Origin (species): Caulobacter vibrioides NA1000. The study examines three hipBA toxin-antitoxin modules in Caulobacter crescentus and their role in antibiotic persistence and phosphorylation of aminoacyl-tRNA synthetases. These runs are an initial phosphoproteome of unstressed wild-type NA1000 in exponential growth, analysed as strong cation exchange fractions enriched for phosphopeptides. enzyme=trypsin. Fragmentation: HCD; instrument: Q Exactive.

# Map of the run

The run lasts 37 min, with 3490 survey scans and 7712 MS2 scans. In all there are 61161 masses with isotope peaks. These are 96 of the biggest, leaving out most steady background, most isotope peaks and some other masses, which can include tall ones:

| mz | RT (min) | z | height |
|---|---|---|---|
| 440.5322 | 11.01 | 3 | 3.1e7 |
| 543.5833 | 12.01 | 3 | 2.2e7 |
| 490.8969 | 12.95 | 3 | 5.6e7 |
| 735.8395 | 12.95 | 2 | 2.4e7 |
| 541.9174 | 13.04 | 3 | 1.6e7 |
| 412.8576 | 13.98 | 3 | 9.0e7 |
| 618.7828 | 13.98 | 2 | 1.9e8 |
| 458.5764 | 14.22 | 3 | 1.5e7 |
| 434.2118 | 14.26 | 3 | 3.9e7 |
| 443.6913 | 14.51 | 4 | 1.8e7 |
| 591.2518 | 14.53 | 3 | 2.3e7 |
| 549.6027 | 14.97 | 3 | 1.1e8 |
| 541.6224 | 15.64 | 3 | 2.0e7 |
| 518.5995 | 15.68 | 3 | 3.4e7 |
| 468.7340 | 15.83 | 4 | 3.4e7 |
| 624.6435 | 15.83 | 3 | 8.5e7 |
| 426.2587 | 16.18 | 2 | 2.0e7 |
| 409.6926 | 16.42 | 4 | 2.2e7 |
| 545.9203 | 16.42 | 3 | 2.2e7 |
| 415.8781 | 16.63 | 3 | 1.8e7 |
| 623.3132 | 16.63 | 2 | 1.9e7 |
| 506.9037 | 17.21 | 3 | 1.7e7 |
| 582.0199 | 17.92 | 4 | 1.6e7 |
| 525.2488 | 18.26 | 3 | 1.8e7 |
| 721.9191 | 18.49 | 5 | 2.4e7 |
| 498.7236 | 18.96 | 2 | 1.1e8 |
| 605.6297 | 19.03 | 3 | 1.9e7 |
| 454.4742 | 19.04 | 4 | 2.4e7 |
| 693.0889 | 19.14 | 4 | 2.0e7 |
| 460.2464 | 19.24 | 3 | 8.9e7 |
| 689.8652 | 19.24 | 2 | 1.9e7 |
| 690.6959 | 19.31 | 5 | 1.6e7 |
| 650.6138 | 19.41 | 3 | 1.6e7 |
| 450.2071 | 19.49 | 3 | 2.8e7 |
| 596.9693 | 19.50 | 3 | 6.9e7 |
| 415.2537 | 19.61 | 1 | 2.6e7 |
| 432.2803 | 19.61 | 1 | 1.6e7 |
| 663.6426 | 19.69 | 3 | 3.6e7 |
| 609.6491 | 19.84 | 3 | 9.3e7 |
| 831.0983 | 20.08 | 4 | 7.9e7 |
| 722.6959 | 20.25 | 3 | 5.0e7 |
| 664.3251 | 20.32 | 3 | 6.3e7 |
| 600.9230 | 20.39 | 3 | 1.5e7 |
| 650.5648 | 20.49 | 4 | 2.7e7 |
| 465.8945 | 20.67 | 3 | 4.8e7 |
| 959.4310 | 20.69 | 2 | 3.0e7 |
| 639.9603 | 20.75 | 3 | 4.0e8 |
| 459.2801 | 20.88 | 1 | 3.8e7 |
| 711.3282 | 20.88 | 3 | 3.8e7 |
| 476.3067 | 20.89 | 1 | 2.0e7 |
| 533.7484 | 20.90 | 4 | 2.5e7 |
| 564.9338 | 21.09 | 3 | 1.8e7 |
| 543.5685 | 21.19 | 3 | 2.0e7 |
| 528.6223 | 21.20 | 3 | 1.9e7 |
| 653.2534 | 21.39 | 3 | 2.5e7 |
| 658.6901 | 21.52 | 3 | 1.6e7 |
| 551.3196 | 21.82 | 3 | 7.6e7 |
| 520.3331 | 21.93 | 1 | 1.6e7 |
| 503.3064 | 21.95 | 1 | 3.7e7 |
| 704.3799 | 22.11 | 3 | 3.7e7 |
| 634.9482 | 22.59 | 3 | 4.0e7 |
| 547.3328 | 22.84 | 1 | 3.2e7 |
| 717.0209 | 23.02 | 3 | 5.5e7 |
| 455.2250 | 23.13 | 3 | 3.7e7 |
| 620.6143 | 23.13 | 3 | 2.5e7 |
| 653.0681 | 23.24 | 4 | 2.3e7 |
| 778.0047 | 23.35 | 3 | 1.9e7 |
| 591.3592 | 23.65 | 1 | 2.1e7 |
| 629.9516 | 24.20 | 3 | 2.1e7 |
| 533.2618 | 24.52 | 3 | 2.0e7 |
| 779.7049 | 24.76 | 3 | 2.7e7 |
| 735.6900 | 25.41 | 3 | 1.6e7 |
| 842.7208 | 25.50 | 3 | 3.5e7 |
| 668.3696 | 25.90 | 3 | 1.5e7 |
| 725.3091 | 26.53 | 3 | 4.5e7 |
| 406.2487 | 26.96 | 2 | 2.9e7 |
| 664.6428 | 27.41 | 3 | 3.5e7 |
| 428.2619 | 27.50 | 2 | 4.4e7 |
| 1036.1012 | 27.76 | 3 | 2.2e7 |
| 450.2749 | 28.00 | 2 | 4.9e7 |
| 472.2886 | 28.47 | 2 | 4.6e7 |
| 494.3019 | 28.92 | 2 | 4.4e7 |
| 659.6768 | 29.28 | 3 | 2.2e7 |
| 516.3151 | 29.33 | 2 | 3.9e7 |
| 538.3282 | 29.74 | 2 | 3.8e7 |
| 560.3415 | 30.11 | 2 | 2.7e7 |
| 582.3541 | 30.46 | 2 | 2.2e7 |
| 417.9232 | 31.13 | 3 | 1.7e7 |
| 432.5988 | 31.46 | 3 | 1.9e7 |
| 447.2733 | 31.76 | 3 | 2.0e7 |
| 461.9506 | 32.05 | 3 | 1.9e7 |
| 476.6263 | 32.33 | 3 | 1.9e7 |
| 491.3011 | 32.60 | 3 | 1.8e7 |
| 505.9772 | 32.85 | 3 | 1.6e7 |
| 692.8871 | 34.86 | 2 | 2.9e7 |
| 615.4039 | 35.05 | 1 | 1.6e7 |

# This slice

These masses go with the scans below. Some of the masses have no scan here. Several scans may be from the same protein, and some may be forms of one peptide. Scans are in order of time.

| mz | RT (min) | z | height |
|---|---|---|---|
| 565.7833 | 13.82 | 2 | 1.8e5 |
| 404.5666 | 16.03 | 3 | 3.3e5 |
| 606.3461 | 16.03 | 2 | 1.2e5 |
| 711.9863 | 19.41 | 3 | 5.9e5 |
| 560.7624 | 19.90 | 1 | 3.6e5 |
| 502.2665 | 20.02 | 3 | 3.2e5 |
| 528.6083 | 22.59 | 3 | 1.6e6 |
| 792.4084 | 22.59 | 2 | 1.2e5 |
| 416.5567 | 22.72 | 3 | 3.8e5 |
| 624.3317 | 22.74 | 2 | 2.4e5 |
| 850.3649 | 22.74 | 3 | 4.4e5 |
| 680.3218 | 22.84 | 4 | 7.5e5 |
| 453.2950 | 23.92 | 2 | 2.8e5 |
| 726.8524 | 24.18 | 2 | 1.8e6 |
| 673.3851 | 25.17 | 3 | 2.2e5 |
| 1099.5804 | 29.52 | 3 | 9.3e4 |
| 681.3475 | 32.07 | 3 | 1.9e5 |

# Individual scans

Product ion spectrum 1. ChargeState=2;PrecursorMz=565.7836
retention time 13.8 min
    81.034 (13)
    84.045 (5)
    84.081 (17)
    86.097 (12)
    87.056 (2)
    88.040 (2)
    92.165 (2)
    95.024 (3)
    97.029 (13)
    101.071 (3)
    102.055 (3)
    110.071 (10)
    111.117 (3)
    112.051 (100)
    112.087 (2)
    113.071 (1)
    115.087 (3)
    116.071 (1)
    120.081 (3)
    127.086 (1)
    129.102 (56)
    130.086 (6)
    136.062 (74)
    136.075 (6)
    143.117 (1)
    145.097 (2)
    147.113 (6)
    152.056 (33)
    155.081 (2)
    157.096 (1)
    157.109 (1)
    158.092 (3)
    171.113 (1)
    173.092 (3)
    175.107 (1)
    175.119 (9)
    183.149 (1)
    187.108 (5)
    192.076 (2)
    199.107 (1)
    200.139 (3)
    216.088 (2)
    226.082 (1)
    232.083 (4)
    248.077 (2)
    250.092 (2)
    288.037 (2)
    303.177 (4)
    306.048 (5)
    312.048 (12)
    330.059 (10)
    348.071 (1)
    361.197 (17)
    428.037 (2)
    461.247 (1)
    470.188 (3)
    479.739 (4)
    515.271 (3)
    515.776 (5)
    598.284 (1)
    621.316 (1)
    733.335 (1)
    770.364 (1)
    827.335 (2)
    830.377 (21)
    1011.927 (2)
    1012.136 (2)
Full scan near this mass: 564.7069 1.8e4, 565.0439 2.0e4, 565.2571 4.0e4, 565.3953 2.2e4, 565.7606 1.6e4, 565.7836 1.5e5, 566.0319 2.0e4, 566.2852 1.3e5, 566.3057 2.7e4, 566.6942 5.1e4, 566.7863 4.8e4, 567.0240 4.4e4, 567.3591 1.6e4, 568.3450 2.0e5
Peak assignments: y1 +R 175.119; y2 +W 361.197; y7 830.377; y8^2+ +K 479.739; b2 +TA 173.092; b8 770.364; y1-H2O 157.109; y1-NH3 158.092; b2-H2O 155.081; a2 145.097; Imm-E-H2O 84.045; Imm-K-NH3 84.081; Imm-D 88.040; Imm-E 102.055; Imm-R-NH3 112.087
Proposed sequence: TAKPGEADWR - high
Source protein: peptidylprolyl isomerase (CCNA_01654, A0A0H3C747)

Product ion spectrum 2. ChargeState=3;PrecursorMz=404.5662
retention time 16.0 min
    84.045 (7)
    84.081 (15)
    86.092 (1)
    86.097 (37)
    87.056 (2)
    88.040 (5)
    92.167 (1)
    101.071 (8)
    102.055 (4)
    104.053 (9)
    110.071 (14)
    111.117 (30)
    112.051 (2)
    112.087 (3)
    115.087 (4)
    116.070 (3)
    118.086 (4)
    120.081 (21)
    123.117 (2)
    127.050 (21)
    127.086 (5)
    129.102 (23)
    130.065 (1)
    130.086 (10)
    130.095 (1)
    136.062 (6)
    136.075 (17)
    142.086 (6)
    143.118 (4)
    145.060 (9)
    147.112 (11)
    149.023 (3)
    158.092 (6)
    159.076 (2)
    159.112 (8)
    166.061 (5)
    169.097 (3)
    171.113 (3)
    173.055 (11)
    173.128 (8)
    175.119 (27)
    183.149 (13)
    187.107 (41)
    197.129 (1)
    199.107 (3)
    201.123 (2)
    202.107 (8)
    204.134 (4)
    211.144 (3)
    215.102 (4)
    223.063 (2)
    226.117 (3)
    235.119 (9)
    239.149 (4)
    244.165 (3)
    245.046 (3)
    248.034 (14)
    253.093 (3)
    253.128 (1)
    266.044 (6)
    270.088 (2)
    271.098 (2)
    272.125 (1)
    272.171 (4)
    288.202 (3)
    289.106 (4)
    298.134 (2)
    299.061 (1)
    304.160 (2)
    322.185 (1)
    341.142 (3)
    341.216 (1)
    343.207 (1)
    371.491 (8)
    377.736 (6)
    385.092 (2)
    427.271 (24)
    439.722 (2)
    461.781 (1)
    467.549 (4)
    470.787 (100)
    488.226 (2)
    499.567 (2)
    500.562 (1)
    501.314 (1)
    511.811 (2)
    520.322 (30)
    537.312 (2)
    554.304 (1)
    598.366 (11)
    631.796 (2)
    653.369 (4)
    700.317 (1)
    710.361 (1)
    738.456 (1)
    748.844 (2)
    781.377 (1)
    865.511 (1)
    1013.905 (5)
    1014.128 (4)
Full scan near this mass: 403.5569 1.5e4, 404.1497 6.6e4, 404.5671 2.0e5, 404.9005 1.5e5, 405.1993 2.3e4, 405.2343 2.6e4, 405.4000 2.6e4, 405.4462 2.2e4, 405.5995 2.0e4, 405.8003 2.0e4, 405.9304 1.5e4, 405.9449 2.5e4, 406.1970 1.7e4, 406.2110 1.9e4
Peak assignments: y1 +R 175.119; y2 +I 288.202; y4 +NV 501.314; y5 +P 598.366; y6^2+ +R 377.736; y7^2+ +V 427.271; y8^2+ +S 470.787; y9^2+ +V 520.322; b2 +GD 173.055; b3 +V 272.125; y1-NH3 158.092; y8-H2O^2+ 461.781; y9-NH3^2+ 511.811; b4-H2O 341.142; a2 145.060; int(SVR) 343.207; Imm-L/I 86.097; Imm-N 87.056; Imm-D 88.040; Imm-R-NH3 112.087
Proposed sequence: GDVSVRPNVIR - very high
Source protein: Prolyl endopeptidase family (CCNA_03801, A0A0H3CCK4)

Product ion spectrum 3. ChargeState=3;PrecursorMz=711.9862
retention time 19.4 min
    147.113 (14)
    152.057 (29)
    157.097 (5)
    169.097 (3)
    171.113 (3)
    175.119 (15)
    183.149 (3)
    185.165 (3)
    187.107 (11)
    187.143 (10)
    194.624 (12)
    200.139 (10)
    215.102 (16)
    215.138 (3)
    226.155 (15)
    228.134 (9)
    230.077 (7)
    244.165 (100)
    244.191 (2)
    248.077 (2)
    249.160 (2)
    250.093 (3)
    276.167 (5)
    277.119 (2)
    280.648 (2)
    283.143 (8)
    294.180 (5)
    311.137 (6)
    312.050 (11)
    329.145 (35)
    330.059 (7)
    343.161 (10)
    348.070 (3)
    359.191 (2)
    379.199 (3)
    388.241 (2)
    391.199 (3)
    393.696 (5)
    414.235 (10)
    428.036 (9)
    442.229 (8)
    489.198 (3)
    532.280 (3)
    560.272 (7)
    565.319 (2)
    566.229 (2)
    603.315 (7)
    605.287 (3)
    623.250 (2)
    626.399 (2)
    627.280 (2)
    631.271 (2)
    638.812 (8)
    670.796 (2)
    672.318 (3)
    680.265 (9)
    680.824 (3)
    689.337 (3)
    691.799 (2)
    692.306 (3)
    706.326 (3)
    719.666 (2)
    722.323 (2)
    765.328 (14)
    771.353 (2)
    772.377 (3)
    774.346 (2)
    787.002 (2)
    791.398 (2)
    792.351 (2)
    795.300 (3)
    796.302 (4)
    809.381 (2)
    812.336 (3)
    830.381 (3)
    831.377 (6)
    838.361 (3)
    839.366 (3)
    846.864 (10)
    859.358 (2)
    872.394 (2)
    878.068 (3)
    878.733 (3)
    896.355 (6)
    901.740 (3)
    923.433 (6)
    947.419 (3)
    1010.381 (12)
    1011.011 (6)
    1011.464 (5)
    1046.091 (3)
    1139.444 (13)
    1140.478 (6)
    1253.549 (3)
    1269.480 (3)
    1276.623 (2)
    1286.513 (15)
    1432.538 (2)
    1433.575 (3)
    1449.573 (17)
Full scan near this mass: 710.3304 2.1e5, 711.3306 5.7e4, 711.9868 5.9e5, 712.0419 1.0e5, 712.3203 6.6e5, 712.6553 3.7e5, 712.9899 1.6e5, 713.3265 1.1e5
Peak assignments: y1 +K 147.113; y2 +P 244.165; y3 +D 359.191; y8 809.381; y10 +GG 923.433; y13 +NTD 1253.549; y13^2+ 627.280; y14^2+ +E 691.799; y15^2+ +F 765.328; y16^2+ +Y 846.864; b2 +VD 215.102; b3 +N 329.145; b4 +L 442.229; b5 +Y 605.287; y2-H2O 226.155; b3-H2O 311.137; a2 187.107; a4 414.235; int(DGG) 230.077; int(DNL) 343.161; int(NLY) 391.199; y14^2+ iso1 692.306
Proposed sequence: VDNLYFENTDGGHANGADPK - very high
Source protein: Prolyl endopeptidase family (CCNA_03801, A0A0H3CCK4)

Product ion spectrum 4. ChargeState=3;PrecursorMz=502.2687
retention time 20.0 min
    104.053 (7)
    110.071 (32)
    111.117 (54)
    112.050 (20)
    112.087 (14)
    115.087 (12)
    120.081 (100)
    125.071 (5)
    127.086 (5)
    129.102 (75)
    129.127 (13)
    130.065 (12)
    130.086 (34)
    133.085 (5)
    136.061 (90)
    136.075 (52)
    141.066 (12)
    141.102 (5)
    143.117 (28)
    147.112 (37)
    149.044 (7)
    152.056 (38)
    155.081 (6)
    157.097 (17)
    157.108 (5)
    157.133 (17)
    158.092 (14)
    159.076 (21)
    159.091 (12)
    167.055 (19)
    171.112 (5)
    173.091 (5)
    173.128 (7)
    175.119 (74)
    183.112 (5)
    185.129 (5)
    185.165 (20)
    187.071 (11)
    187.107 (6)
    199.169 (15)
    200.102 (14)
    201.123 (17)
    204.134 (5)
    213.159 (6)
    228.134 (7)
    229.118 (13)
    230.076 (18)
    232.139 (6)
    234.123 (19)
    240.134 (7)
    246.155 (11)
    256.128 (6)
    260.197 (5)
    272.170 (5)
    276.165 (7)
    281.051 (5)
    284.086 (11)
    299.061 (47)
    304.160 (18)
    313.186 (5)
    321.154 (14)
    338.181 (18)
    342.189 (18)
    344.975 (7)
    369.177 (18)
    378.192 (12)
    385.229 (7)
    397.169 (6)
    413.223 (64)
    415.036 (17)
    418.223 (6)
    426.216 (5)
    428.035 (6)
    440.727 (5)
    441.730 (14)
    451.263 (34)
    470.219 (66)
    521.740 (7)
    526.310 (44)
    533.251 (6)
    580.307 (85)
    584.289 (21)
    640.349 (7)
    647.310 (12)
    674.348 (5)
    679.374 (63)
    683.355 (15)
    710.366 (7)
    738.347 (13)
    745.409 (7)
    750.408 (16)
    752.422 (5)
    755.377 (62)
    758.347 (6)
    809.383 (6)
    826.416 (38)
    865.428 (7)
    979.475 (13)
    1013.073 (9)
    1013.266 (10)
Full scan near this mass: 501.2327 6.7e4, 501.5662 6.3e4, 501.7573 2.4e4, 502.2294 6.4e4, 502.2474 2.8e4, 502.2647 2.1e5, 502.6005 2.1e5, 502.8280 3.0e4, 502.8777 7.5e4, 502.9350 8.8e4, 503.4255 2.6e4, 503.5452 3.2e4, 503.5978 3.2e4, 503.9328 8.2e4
Peak assignments: y1 +R 175.119; y2 +Y 338.181; y3 +I 451.263; y4 +E 580.307; y5 +V 679.374; y6 +A 750.408; y7 +D 865.428; y8 +N 979.475; b3 +RGQ 342.189; b4 +A 413.223; b5 +L 526.310; b6 +N 640.349; b7 +D 755.377; b7^2+ 378.192; b8 +A 826.416; y1-H2O 157.108; y1-NH3 158.092; y2-NH3 321.154; b7-NH3 738.347; b8-NH3 809.383; a4 385.229; int(QAL) 313.186; Imm-R-NH3 112.087; Imm-Y 136.075
Proposed sequence: RGQALNDAVEIYR - very high
Source protein: Prolyl endopeptidase family (CCNA_03801, A0A0H3CCK4)

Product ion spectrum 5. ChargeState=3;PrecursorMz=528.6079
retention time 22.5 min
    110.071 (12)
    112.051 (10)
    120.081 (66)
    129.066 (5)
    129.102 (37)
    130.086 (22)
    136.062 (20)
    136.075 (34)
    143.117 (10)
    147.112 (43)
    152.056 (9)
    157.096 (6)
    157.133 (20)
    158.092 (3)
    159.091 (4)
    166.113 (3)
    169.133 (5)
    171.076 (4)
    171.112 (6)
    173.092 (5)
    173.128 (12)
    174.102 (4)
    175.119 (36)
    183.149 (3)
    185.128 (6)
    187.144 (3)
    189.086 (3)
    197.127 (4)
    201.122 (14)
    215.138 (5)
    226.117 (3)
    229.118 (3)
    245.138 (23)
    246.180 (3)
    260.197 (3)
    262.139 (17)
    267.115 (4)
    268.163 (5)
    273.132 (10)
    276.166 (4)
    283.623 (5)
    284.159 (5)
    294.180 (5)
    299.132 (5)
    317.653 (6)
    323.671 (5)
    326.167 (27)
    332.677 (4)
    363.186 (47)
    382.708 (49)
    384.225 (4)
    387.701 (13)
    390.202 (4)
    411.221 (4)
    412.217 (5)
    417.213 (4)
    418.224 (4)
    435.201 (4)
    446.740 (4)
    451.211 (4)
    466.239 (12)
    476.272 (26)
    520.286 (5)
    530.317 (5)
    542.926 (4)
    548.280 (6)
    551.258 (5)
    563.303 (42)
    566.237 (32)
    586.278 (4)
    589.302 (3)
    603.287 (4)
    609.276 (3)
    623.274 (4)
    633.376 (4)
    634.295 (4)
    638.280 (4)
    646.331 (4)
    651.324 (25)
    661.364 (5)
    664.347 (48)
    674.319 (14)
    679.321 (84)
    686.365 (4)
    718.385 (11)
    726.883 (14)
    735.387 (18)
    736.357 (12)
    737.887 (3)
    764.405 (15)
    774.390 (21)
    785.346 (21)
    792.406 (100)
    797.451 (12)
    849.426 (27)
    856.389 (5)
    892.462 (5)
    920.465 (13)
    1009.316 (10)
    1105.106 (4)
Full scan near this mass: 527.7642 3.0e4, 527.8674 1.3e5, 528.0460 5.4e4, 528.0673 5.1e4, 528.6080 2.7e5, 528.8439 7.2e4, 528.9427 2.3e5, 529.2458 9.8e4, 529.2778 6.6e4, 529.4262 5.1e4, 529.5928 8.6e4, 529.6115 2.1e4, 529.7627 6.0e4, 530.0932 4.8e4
Peak assignments: y1 +K 147.112; y2 +D 262.139; y3 +T 363.186; y4 +I 476.272; y5 +S 563.303; y6 +T 664.347; y6^2+ 332.677; y7 +A 735.387; y13^2+ 726.883; b3 +MYR 451.211; b4 +D 566.237; b4^2+ 283.623; b5 +L 679.321; b6 +L 792.406; b7 +G 849.426; b8 +A 920.465; y1-H2O 129.102; y1-NH3 130.086; y3-H2O^2+ 173.092; y6-H2O^2+ 323.671; b6-H2O 774.390; b6-H2O^2+ 387.701; a2 267.115; a5 651.324; a6 764.405; a8 892.462; int(GA) 129.066; int(LG-CO) 143.117; int(TS-H2O) 171.076; int(LG) 171.112; int(SI-CO) 173.128; int(IT-CO) 187.144; int(TS) 189.086; int(IT-H2O) 197.127; int(SI) 201.122; int(IT) 215.138; int(DL) 229.118; int(YRD) 435.201; int(YRDL) 548.280; Imm-Y 136.075
Proposed sequence: MYRDLLGATSITDK - very high
Source protein: Methylmalonyl CoA epimerase (CCNA_02011, A0A0H3C7Z1)

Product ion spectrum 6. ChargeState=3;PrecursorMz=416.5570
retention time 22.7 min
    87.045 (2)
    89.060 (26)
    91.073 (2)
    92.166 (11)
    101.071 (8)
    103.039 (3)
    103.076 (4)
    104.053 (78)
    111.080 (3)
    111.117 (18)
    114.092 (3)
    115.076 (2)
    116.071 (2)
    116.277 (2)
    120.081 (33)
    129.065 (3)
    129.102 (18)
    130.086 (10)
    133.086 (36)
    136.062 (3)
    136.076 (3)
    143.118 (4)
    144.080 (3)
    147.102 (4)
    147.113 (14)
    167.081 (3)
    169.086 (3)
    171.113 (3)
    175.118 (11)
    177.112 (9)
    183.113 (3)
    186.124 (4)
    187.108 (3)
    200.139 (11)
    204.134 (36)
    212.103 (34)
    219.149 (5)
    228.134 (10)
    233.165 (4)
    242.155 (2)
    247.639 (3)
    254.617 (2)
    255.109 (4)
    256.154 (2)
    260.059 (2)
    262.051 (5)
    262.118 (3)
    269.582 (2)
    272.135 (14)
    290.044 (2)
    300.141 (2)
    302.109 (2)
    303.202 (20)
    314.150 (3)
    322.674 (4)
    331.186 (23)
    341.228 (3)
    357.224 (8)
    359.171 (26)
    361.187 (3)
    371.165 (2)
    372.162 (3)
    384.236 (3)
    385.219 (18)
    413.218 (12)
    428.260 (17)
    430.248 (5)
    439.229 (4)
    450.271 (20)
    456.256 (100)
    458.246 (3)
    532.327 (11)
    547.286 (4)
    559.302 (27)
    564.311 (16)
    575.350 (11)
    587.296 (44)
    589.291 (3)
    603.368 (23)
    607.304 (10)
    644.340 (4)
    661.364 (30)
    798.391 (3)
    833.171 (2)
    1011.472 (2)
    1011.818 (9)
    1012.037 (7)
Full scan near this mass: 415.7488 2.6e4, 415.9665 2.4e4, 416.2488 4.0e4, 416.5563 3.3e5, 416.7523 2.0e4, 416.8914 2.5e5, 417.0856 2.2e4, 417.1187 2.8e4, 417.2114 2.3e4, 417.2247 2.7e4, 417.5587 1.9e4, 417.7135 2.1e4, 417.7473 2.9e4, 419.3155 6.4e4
Peak assignments: y1 +K 147.113; y2 +G 204.134; y3 +V 303.202; y4 +F 450.271; y5 +N 564.311; y6 +P 661.364; y6^2+ 331.186; b2 +DR 272.135; b3 +I 385.219; b4 +A 456.256; b5 +M 587.296; b7 +PN 798.391; y1-H2O 129.102; y1-NH3 130.086; y2-H2O 186.124; y2-NH3 187.108; y5-NH3 547.286; y6-NH3 644.340; y6-NH3^2+ 322.674; b2-NH3 255.109; b4-NH3 439.229; a3 357.224; a4 428.260; a5 559.302; int(PN) 212.103; int(NF) 262.118; int(RIA) 341.228; int(PNF) 359.171; int(NFV) 361.187; int(IAMP) 413.218; Imm-M 104.053; Imm-F 120.081
Proposed sequence: DRIAMPNFVGK - very high
Source protein: Prolyl endopeptidase family (CCNA_03801, A0A0H3CCK4)

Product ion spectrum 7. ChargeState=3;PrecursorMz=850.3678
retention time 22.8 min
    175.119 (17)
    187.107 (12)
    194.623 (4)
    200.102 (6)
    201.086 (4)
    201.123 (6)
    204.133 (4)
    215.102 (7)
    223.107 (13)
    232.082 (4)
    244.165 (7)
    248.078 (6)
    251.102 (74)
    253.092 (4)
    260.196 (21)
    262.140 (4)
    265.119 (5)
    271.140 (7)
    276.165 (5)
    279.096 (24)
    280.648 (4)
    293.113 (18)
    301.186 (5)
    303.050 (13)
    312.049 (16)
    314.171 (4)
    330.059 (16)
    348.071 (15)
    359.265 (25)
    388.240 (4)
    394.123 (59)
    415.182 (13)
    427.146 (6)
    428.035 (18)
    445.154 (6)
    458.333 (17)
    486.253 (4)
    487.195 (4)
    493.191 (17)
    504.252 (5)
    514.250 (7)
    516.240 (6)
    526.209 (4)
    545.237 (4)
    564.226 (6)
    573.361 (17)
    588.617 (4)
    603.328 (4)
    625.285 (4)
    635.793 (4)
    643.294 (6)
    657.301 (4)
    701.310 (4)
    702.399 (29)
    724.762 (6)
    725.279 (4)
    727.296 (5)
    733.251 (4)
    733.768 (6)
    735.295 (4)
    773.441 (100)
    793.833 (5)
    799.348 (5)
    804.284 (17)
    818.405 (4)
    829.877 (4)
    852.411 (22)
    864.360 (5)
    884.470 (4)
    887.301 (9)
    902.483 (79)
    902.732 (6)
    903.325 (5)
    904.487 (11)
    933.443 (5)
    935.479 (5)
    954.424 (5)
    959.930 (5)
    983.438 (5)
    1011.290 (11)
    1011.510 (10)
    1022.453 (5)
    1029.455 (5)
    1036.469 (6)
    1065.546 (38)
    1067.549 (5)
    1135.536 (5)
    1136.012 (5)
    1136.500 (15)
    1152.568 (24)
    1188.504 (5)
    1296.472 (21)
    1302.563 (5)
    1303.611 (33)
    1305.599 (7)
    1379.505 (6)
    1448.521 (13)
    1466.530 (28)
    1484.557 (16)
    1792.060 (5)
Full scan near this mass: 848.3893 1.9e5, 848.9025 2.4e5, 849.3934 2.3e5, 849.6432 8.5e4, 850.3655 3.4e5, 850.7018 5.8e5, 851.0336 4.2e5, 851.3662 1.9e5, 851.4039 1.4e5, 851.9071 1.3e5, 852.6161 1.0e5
Peak assignments: y2 +IK 260.196; y3 +V 359.265; y4 +V 458.333; y5 +D 573.361; y6 +E 702.399; y7 +A 773.441; y8 +E 902.483; y9 +Y 1065.546; y10 +S 1152.568; y20^2+ 1136.012; b2 +DY 279.096; b3 +D 394.123; b4 +V 493.191; b5 +A 564.226; b6 +Y 727.296; b7 +H 864.360; b11 1296.472; b13 +TS 1484.557; y8-H2O 884.470; y10-NH3 1135.536; b12-H2O 1379.505; b13-H2O 1466.530; b13-H2O^2+ 733.768; a2 251.102; int(DV-CO) 187.107; int(EA) 201.086; int(DV) 215.102; int(HD) 253.092; int(YE-CO) 265.119; int(YE) 293.113; int(DVV) 314.171; int(AEDV) 415.182; int(EAED) 445.154; int(AYHD) 487.195
Proposed sequence: DYDVAYHDDSDTSYEAEDVVIK - very high
Source protein: Nucleotidyltransferase family protein (CCNA_03330, A0A0H3CBB4)

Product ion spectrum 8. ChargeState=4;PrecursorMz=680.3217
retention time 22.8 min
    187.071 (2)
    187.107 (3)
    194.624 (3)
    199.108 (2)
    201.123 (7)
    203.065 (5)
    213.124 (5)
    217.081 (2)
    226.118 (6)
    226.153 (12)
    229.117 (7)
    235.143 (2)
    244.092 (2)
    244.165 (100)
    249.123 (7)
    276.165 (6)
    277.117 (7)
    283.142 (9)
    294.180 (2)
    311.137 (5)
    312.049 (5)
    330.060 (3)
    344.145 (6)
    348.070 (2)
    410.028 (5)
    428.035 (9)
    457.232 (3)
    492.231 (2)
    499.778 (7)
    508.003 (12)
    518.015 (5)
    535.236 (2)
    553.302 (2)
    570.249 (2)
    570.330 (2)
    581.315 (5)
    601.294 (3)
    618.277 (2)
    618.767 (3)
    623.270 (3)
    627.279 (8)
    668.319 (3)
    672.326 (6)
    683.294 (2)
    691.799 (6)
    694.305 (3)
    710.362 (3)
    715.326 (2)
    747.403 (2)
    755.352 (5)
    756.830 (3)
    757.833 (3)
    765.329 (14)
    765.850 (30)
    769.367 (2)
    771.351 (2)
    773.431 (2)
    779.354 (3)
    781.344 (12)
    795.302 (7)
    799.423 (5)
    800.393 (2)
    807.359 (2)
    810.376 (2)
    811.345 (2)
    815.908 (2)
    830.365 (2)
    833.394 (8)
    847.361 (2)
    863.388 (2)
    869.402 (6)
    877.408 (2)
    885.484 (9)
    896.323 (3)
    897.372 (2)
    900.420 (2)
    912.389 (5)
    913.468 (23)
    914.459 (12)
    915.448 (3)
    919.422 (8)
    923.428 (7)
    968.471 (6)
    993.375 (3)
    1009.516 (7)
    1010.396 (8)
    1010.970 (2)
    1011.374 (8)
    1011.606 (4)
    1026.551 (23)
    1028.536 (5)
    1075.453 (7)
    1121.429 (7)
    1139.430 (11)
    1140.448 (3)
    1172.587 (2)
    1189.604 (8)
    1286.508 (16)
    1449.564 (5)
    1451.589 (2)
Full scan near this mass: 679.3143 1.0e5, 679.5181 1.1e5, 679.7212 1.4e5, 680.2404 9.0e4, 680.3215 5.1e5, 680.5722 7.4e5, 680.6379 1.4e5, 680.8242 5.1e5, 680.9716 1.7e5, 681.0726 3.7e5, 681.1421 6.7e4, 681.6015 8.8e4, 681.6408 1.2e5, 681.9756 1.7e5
Against scan 3, the neutral mass is about 584.32 Da heavier. The peaks in common include scan 3's y2, y10, y13^2+, y14^2+ and y15^2+. Moved by the same mass: that scan's b2 to 799.423 (b7 here), b3 to 913.468 (b8 here), b4 to 1026.551 (b9 here), b5 to 1189.604 (b10 here).
Peak assignments: y2 +PK 244.165; y6 601.294; y7 +A 672.326; y10 +GGH 923.428; y12^2+ +TD 570.249; y13^2+ +N 627.279; y14^2+ +E 691.799; y15^2+ +F 765.329; b2 +LD 229.117; b3 +D 344.145; b4 +L 457.232; b7 +KVD 799.423; b8 +N 913.468; b9 +L 1026.551; b10 +Y 1189.604; y2-H2O 226.153; y13-H2O^2+ 618.277; y13-NH3^2+ 618.767; y14-NH3^2+ 683.294; y15-NH3^2+ 756.830; b9-NH3 1009.516; b10-NH3 1172.587; a2 201.123; int(GAD) 244.092
Proposed sequence: LDDLKVDNLYFENTDGGHANGADPK - very high
Source protein: Prolyl endopeptidase family (CCNA_03801, A0A0H3CCK4)

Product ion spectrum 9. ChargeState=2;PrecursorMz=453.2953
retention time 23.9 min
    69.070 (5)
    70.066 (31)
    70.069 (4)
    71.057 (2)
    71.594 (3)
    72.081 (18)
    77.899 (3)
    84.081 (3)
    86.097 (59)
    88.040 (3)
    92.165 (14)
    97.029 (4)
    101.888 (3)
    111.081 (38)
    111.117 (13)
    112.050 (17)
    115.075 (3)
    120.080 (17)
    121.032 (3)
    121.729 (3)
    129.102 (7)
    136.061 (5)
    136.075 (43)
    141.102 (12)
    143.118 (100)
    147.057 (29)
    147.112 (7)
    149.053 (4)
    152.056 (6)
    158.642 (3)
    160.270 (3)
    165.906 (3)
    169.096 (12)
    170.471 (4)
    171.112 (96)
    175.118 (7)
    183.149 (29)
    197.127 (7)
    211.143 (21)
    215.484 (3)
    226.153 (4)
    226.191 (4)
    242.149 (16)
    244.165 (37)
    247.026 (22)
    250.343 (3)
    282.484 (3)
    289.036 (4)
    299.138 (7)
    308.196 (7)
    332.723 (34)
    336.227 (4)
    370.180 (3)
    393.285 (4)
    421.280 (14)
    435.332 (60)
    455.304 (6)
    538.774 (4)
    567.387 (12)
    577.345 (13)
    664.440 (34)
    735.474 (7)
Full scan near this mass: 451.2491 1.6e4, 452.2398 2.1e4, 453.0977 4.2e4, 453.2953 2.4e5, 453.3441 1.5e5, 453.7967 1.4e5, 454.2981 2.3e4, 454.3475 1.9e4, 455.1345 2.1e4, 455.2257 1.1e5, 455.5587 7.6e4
Peak assignments: y1 +K 147.112; y2 +P 244.165; y5 +LPL 567.387; y6 +P 664.440; y6^2+ 332.723; y7 +A 735.474; b2 +GL 171.112; b3 +A 242.149; y1-H2O 129.102; y2-H2O 226.153; a2 143.118; int(AP-CO) 141.102; int(AP) 169.096; int(PL-CO) 183.149; int(PL) 211.143; int(PLP) 308.196; int(PLPL) 421.280; Imm-P 70.066; Imm-K-NH3 84.081; Imm-L/I 86.097
Proposed sequence: GLAPLPLPK - very high
Source protein: Prolyl endopeptidase family (CCNA_03801, A0A0H3CCK4)

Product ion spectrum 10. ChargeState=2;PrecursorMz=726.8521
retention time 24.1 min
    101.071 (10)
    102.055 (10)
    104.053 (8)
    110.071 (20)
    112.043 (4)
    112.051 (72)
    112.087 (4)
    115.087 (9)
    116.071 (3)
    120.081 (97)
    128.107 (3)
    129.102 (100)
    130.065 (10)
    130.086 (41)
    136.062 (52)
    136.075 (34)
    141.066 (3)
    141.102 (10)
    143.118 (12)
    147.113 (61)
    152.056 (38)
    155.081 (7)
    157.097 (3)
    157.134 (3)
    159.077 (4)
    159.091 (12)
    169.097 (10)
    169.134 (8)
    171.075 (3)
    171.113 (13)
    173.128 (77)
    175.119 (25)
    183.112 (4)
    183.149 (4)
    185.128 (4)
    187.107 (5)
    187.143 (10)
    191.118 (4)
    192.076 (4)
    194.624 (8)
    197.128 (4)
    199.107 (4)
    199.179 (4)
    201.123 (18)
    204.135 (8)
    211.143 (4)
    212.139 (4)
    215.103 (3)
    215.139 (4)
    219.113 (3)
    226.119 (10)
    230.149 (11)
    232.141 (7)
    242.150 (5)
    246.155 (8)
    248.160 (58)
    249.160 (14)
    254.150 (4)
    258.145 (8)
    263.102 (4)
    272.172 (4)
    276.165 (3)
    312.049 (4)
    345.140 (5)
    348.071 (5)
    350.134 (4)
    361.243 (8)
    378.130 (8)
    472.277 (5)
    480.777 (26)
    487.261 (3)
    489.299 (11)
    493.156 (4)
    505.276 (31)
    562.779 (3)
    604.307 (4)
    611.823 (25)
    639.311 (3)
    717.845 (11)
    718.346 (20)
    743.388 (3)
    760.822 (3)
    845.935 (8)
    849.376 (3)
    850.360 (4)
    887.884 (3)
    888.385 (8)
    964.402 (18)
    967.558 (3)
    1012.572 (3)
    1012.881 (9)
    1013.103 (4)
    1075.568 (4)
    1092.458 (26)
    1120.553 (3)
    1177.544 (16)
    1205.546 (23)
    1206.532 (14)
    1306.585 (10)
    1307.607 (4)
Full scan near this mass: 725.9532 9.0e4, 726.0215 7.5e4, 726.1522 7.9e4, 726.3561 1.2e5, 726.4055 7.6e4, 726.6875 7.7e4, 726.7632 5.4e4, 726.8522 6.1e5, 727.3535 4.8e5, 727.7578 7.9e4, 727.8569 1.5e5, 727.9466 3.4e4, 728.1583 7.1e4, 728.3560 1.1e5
Peak assignments: y1 +K 147.113; y2 +T 248.160; y3 +I 361.243; y4 +Q 489.299; y8^2+ 480.777; y9 +D 1075.568; y10^2+ +F 611.823; b3 +[+27.9949]-SDF 378.130; b4 +D 493.156; b7 +SLR 849.376; b8 +D 964.402; b9 +Q 1092.458; b10 +I 1205.546; b11 +T 1306.585; y1-H2O 129.102; y1-NH3 130.086; y2-H2O 230.149; y4-NH3 472.277; a3 350.134; a10 1177.544; p-H2O^2+ 717.845; p-NH3^2+ 718.346; Imm-Q 101.071; Imm-R-NH3 112.087; Imm-F 120.081
Proposed sequence: [+27.9949]-SDFDSLRDQITK - high
Source protein: Flagellin FljM (fljM, O52529) (or a close relative)

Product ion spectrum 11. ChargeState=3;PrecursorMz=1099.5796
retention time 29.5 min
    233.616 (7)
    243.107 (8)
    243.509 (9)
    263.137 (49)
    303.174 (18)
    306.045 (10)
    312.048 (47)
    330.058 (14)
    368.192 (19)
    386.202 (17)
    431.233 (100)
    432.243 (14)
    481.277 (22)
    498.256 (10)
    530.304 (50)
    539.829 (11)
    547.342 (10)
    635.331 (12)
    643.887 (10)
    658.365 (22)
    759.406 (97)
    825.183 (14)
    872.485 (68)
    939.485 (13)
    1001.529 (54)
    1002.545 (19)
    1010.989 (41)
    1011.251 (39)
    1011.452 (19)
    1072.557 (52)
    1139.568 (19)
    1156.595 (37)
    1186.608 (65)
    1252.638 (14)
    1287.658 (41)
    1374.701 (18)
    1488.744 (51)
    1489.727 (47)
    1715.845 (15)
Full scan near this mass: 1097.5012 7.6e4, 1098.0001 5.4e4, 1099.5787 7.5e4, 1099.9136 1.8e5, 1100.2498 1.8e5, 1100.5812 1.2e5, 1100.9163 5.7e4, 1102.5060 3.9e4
Peak assignments: y2 +QR 303.174; y3 +Q 431.233; y4 +V 530.304; y5 +Q 658.365; y6 +T 759.406; y7 +L 872.485; y8 +E 1001.529; y9 +A 1072.557; y10 +N 1186.608; y11 +T 1287.658; y12 +S 1374.701; y13 +N 1488.744; y15 +NL 1715.845; b4 386.202; b12 1156.595; y11-H2O^2+ 635.331; b4-H2O 368.192; b5-H2O 481.277; b12-NH3 1139.568; b13-NH3 1252.638; int(QN) 243.107
Proposed sequence: ALNSINTNSGALIALQNLNSTNAELTQVQQR - very high
Source protein: Flagellin FljM (fljM, O52529) (or a close relative)

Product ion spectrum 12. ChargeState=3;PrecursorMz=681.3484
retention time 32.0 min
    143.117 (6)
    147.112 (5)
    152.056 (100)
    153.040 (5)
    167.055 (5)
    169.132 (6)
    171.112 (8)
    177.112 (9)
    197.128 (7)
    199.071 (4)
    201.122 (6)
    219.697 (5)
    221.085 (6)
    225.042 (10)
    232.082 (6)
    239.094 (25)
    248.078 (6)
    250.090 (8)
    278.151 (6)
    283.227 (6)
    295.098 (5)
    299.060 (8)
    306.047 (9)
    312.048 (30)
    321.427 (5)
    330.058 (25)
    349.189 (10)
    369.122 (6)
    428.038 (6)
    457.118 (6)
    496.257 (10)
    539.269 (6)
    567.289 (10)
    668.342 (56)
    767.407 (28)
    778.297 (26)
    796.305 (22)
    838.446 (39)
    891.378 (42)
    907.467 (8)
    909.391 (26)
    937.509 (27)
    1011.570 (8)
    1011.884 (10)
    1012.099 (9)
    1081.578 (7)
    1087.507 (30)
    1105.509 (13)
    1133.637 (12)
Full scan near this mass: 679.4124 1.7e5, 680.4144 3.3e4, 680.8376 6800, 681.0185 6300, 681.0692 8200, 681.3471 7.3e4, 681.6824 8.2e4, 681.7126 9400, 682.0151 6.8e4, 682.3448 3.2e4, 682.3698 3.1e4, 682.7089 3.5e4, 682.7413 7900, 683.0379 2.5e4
Peak assignments: y1 +K 147.112; y2 +M 278.151; y3 +A 349.189; y4 +F 496.257; y5 +A 567.289; y6 +T 668.342; y7 +V 767.407; y8 +A 838.446; y9 +V 937.509; y11 +PV 1133.637; b7 796.305; b8 +I 909.391; b10 +PV 1105.509; b4-H2O 457.118; b7-H2O 778.297; b8-H2O 891.378; b10-H2O 1087.507; int(VA-CO) 143.117; int(PV-CO) 169.132; int(VA) 171.112; int(PV) 197.128; int(VT) 201.122
Proposed sequence: EDDDLAHIPVVAVTAFAMK - very high
Source protein: Response regulator receiver protein DivK (divK, A0A0H3C9D0)

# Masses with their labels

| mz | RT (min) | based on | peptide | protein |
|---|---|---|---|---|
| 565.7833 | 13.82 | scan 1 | TAKPGEADWR | peptidylprolyl isomerase (A0A0H3C747) |
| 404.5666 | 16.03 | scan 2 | GDVSVRPNVIR | Prolyl endopeptidase family (A0A0H3CCK4) |
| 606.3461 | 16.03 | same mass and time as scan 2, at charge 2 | GDVSVRPNVIR | Prolyl endopeptidase family (A0A0H3CCK4) |
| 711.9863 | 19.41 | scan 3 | VDNLYFENTDGGHANGADPK | Prolyl endopeptidase family (A0A0H3CCK4) |
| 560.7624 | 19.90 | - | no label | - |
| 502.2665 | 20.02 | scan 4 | RGQALNDAVEIYR | Prolyl endopeptidase family (A0A0H3CCK4) |
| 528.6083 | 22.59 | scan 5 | MYRDLLGATSITDK | Methylmalonyl CoA epimerase (A0A0H3C7Z1) |
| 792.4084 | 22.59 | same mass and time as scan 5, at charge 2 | MYRDLLGATSITDK | Methylmalonyl CoA epimerase (A0A0H3C7Z1) |
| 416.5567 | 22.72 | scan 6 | DRIAMPNFVGK | Prolyl endopeptidase family (A0A0H3CCK4) |
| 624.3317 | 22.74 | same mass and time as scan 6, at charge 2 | DRIAMPNFVGK | Prolyl endopeptidase family (A0A0H3CCK4) |
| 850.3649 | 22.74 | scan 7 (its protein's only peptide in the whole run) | DYDVAYHDDSDTSYEAEDVVIK | Nucleotidyltransferase family protein (A0A0H3CBB4) (rests on one peptide) |
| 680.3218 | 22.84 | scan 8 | LDDLKVDNLYFENTDGGHANGADPK | Prolyl endopeptidase family (A0A0H3CCK4) |
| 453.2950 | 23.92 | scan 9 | GLAPLPLPK | Prolyl endopeptidase family (A0A0H3CCK4) |
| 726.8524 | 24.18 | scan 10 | [+27.9949]-SDFDSLRDQITK | fljM (or a close relative) |
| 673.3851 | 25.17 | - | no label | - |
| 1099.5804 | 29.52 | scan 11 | ALNSINTNSGALIALQNLNSTNAELTQVQQR | fljM (or a close relative) |
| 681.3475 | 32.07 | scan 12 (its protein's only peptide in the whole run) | EDDDLAHIPVVAVTAFAMK | divK (rests on one peptide) |

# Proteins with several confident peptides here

- Scans 2, 3, 4, 6, 8 and 9: 6 peptides of Prolyl endopeptidase family (CCNA_03801, A0A0H3CCK4). These scans cover residues 121-131, 268-280, 284-294, 322-330 and 709-733 of its 753 residues.
- Scans 10 and 11: 2 peptides of Flagellin FljM (fljM, O52529). These scans cover residues 2-32 and 115-126 of its 273 residues. Each could also come from a close relative.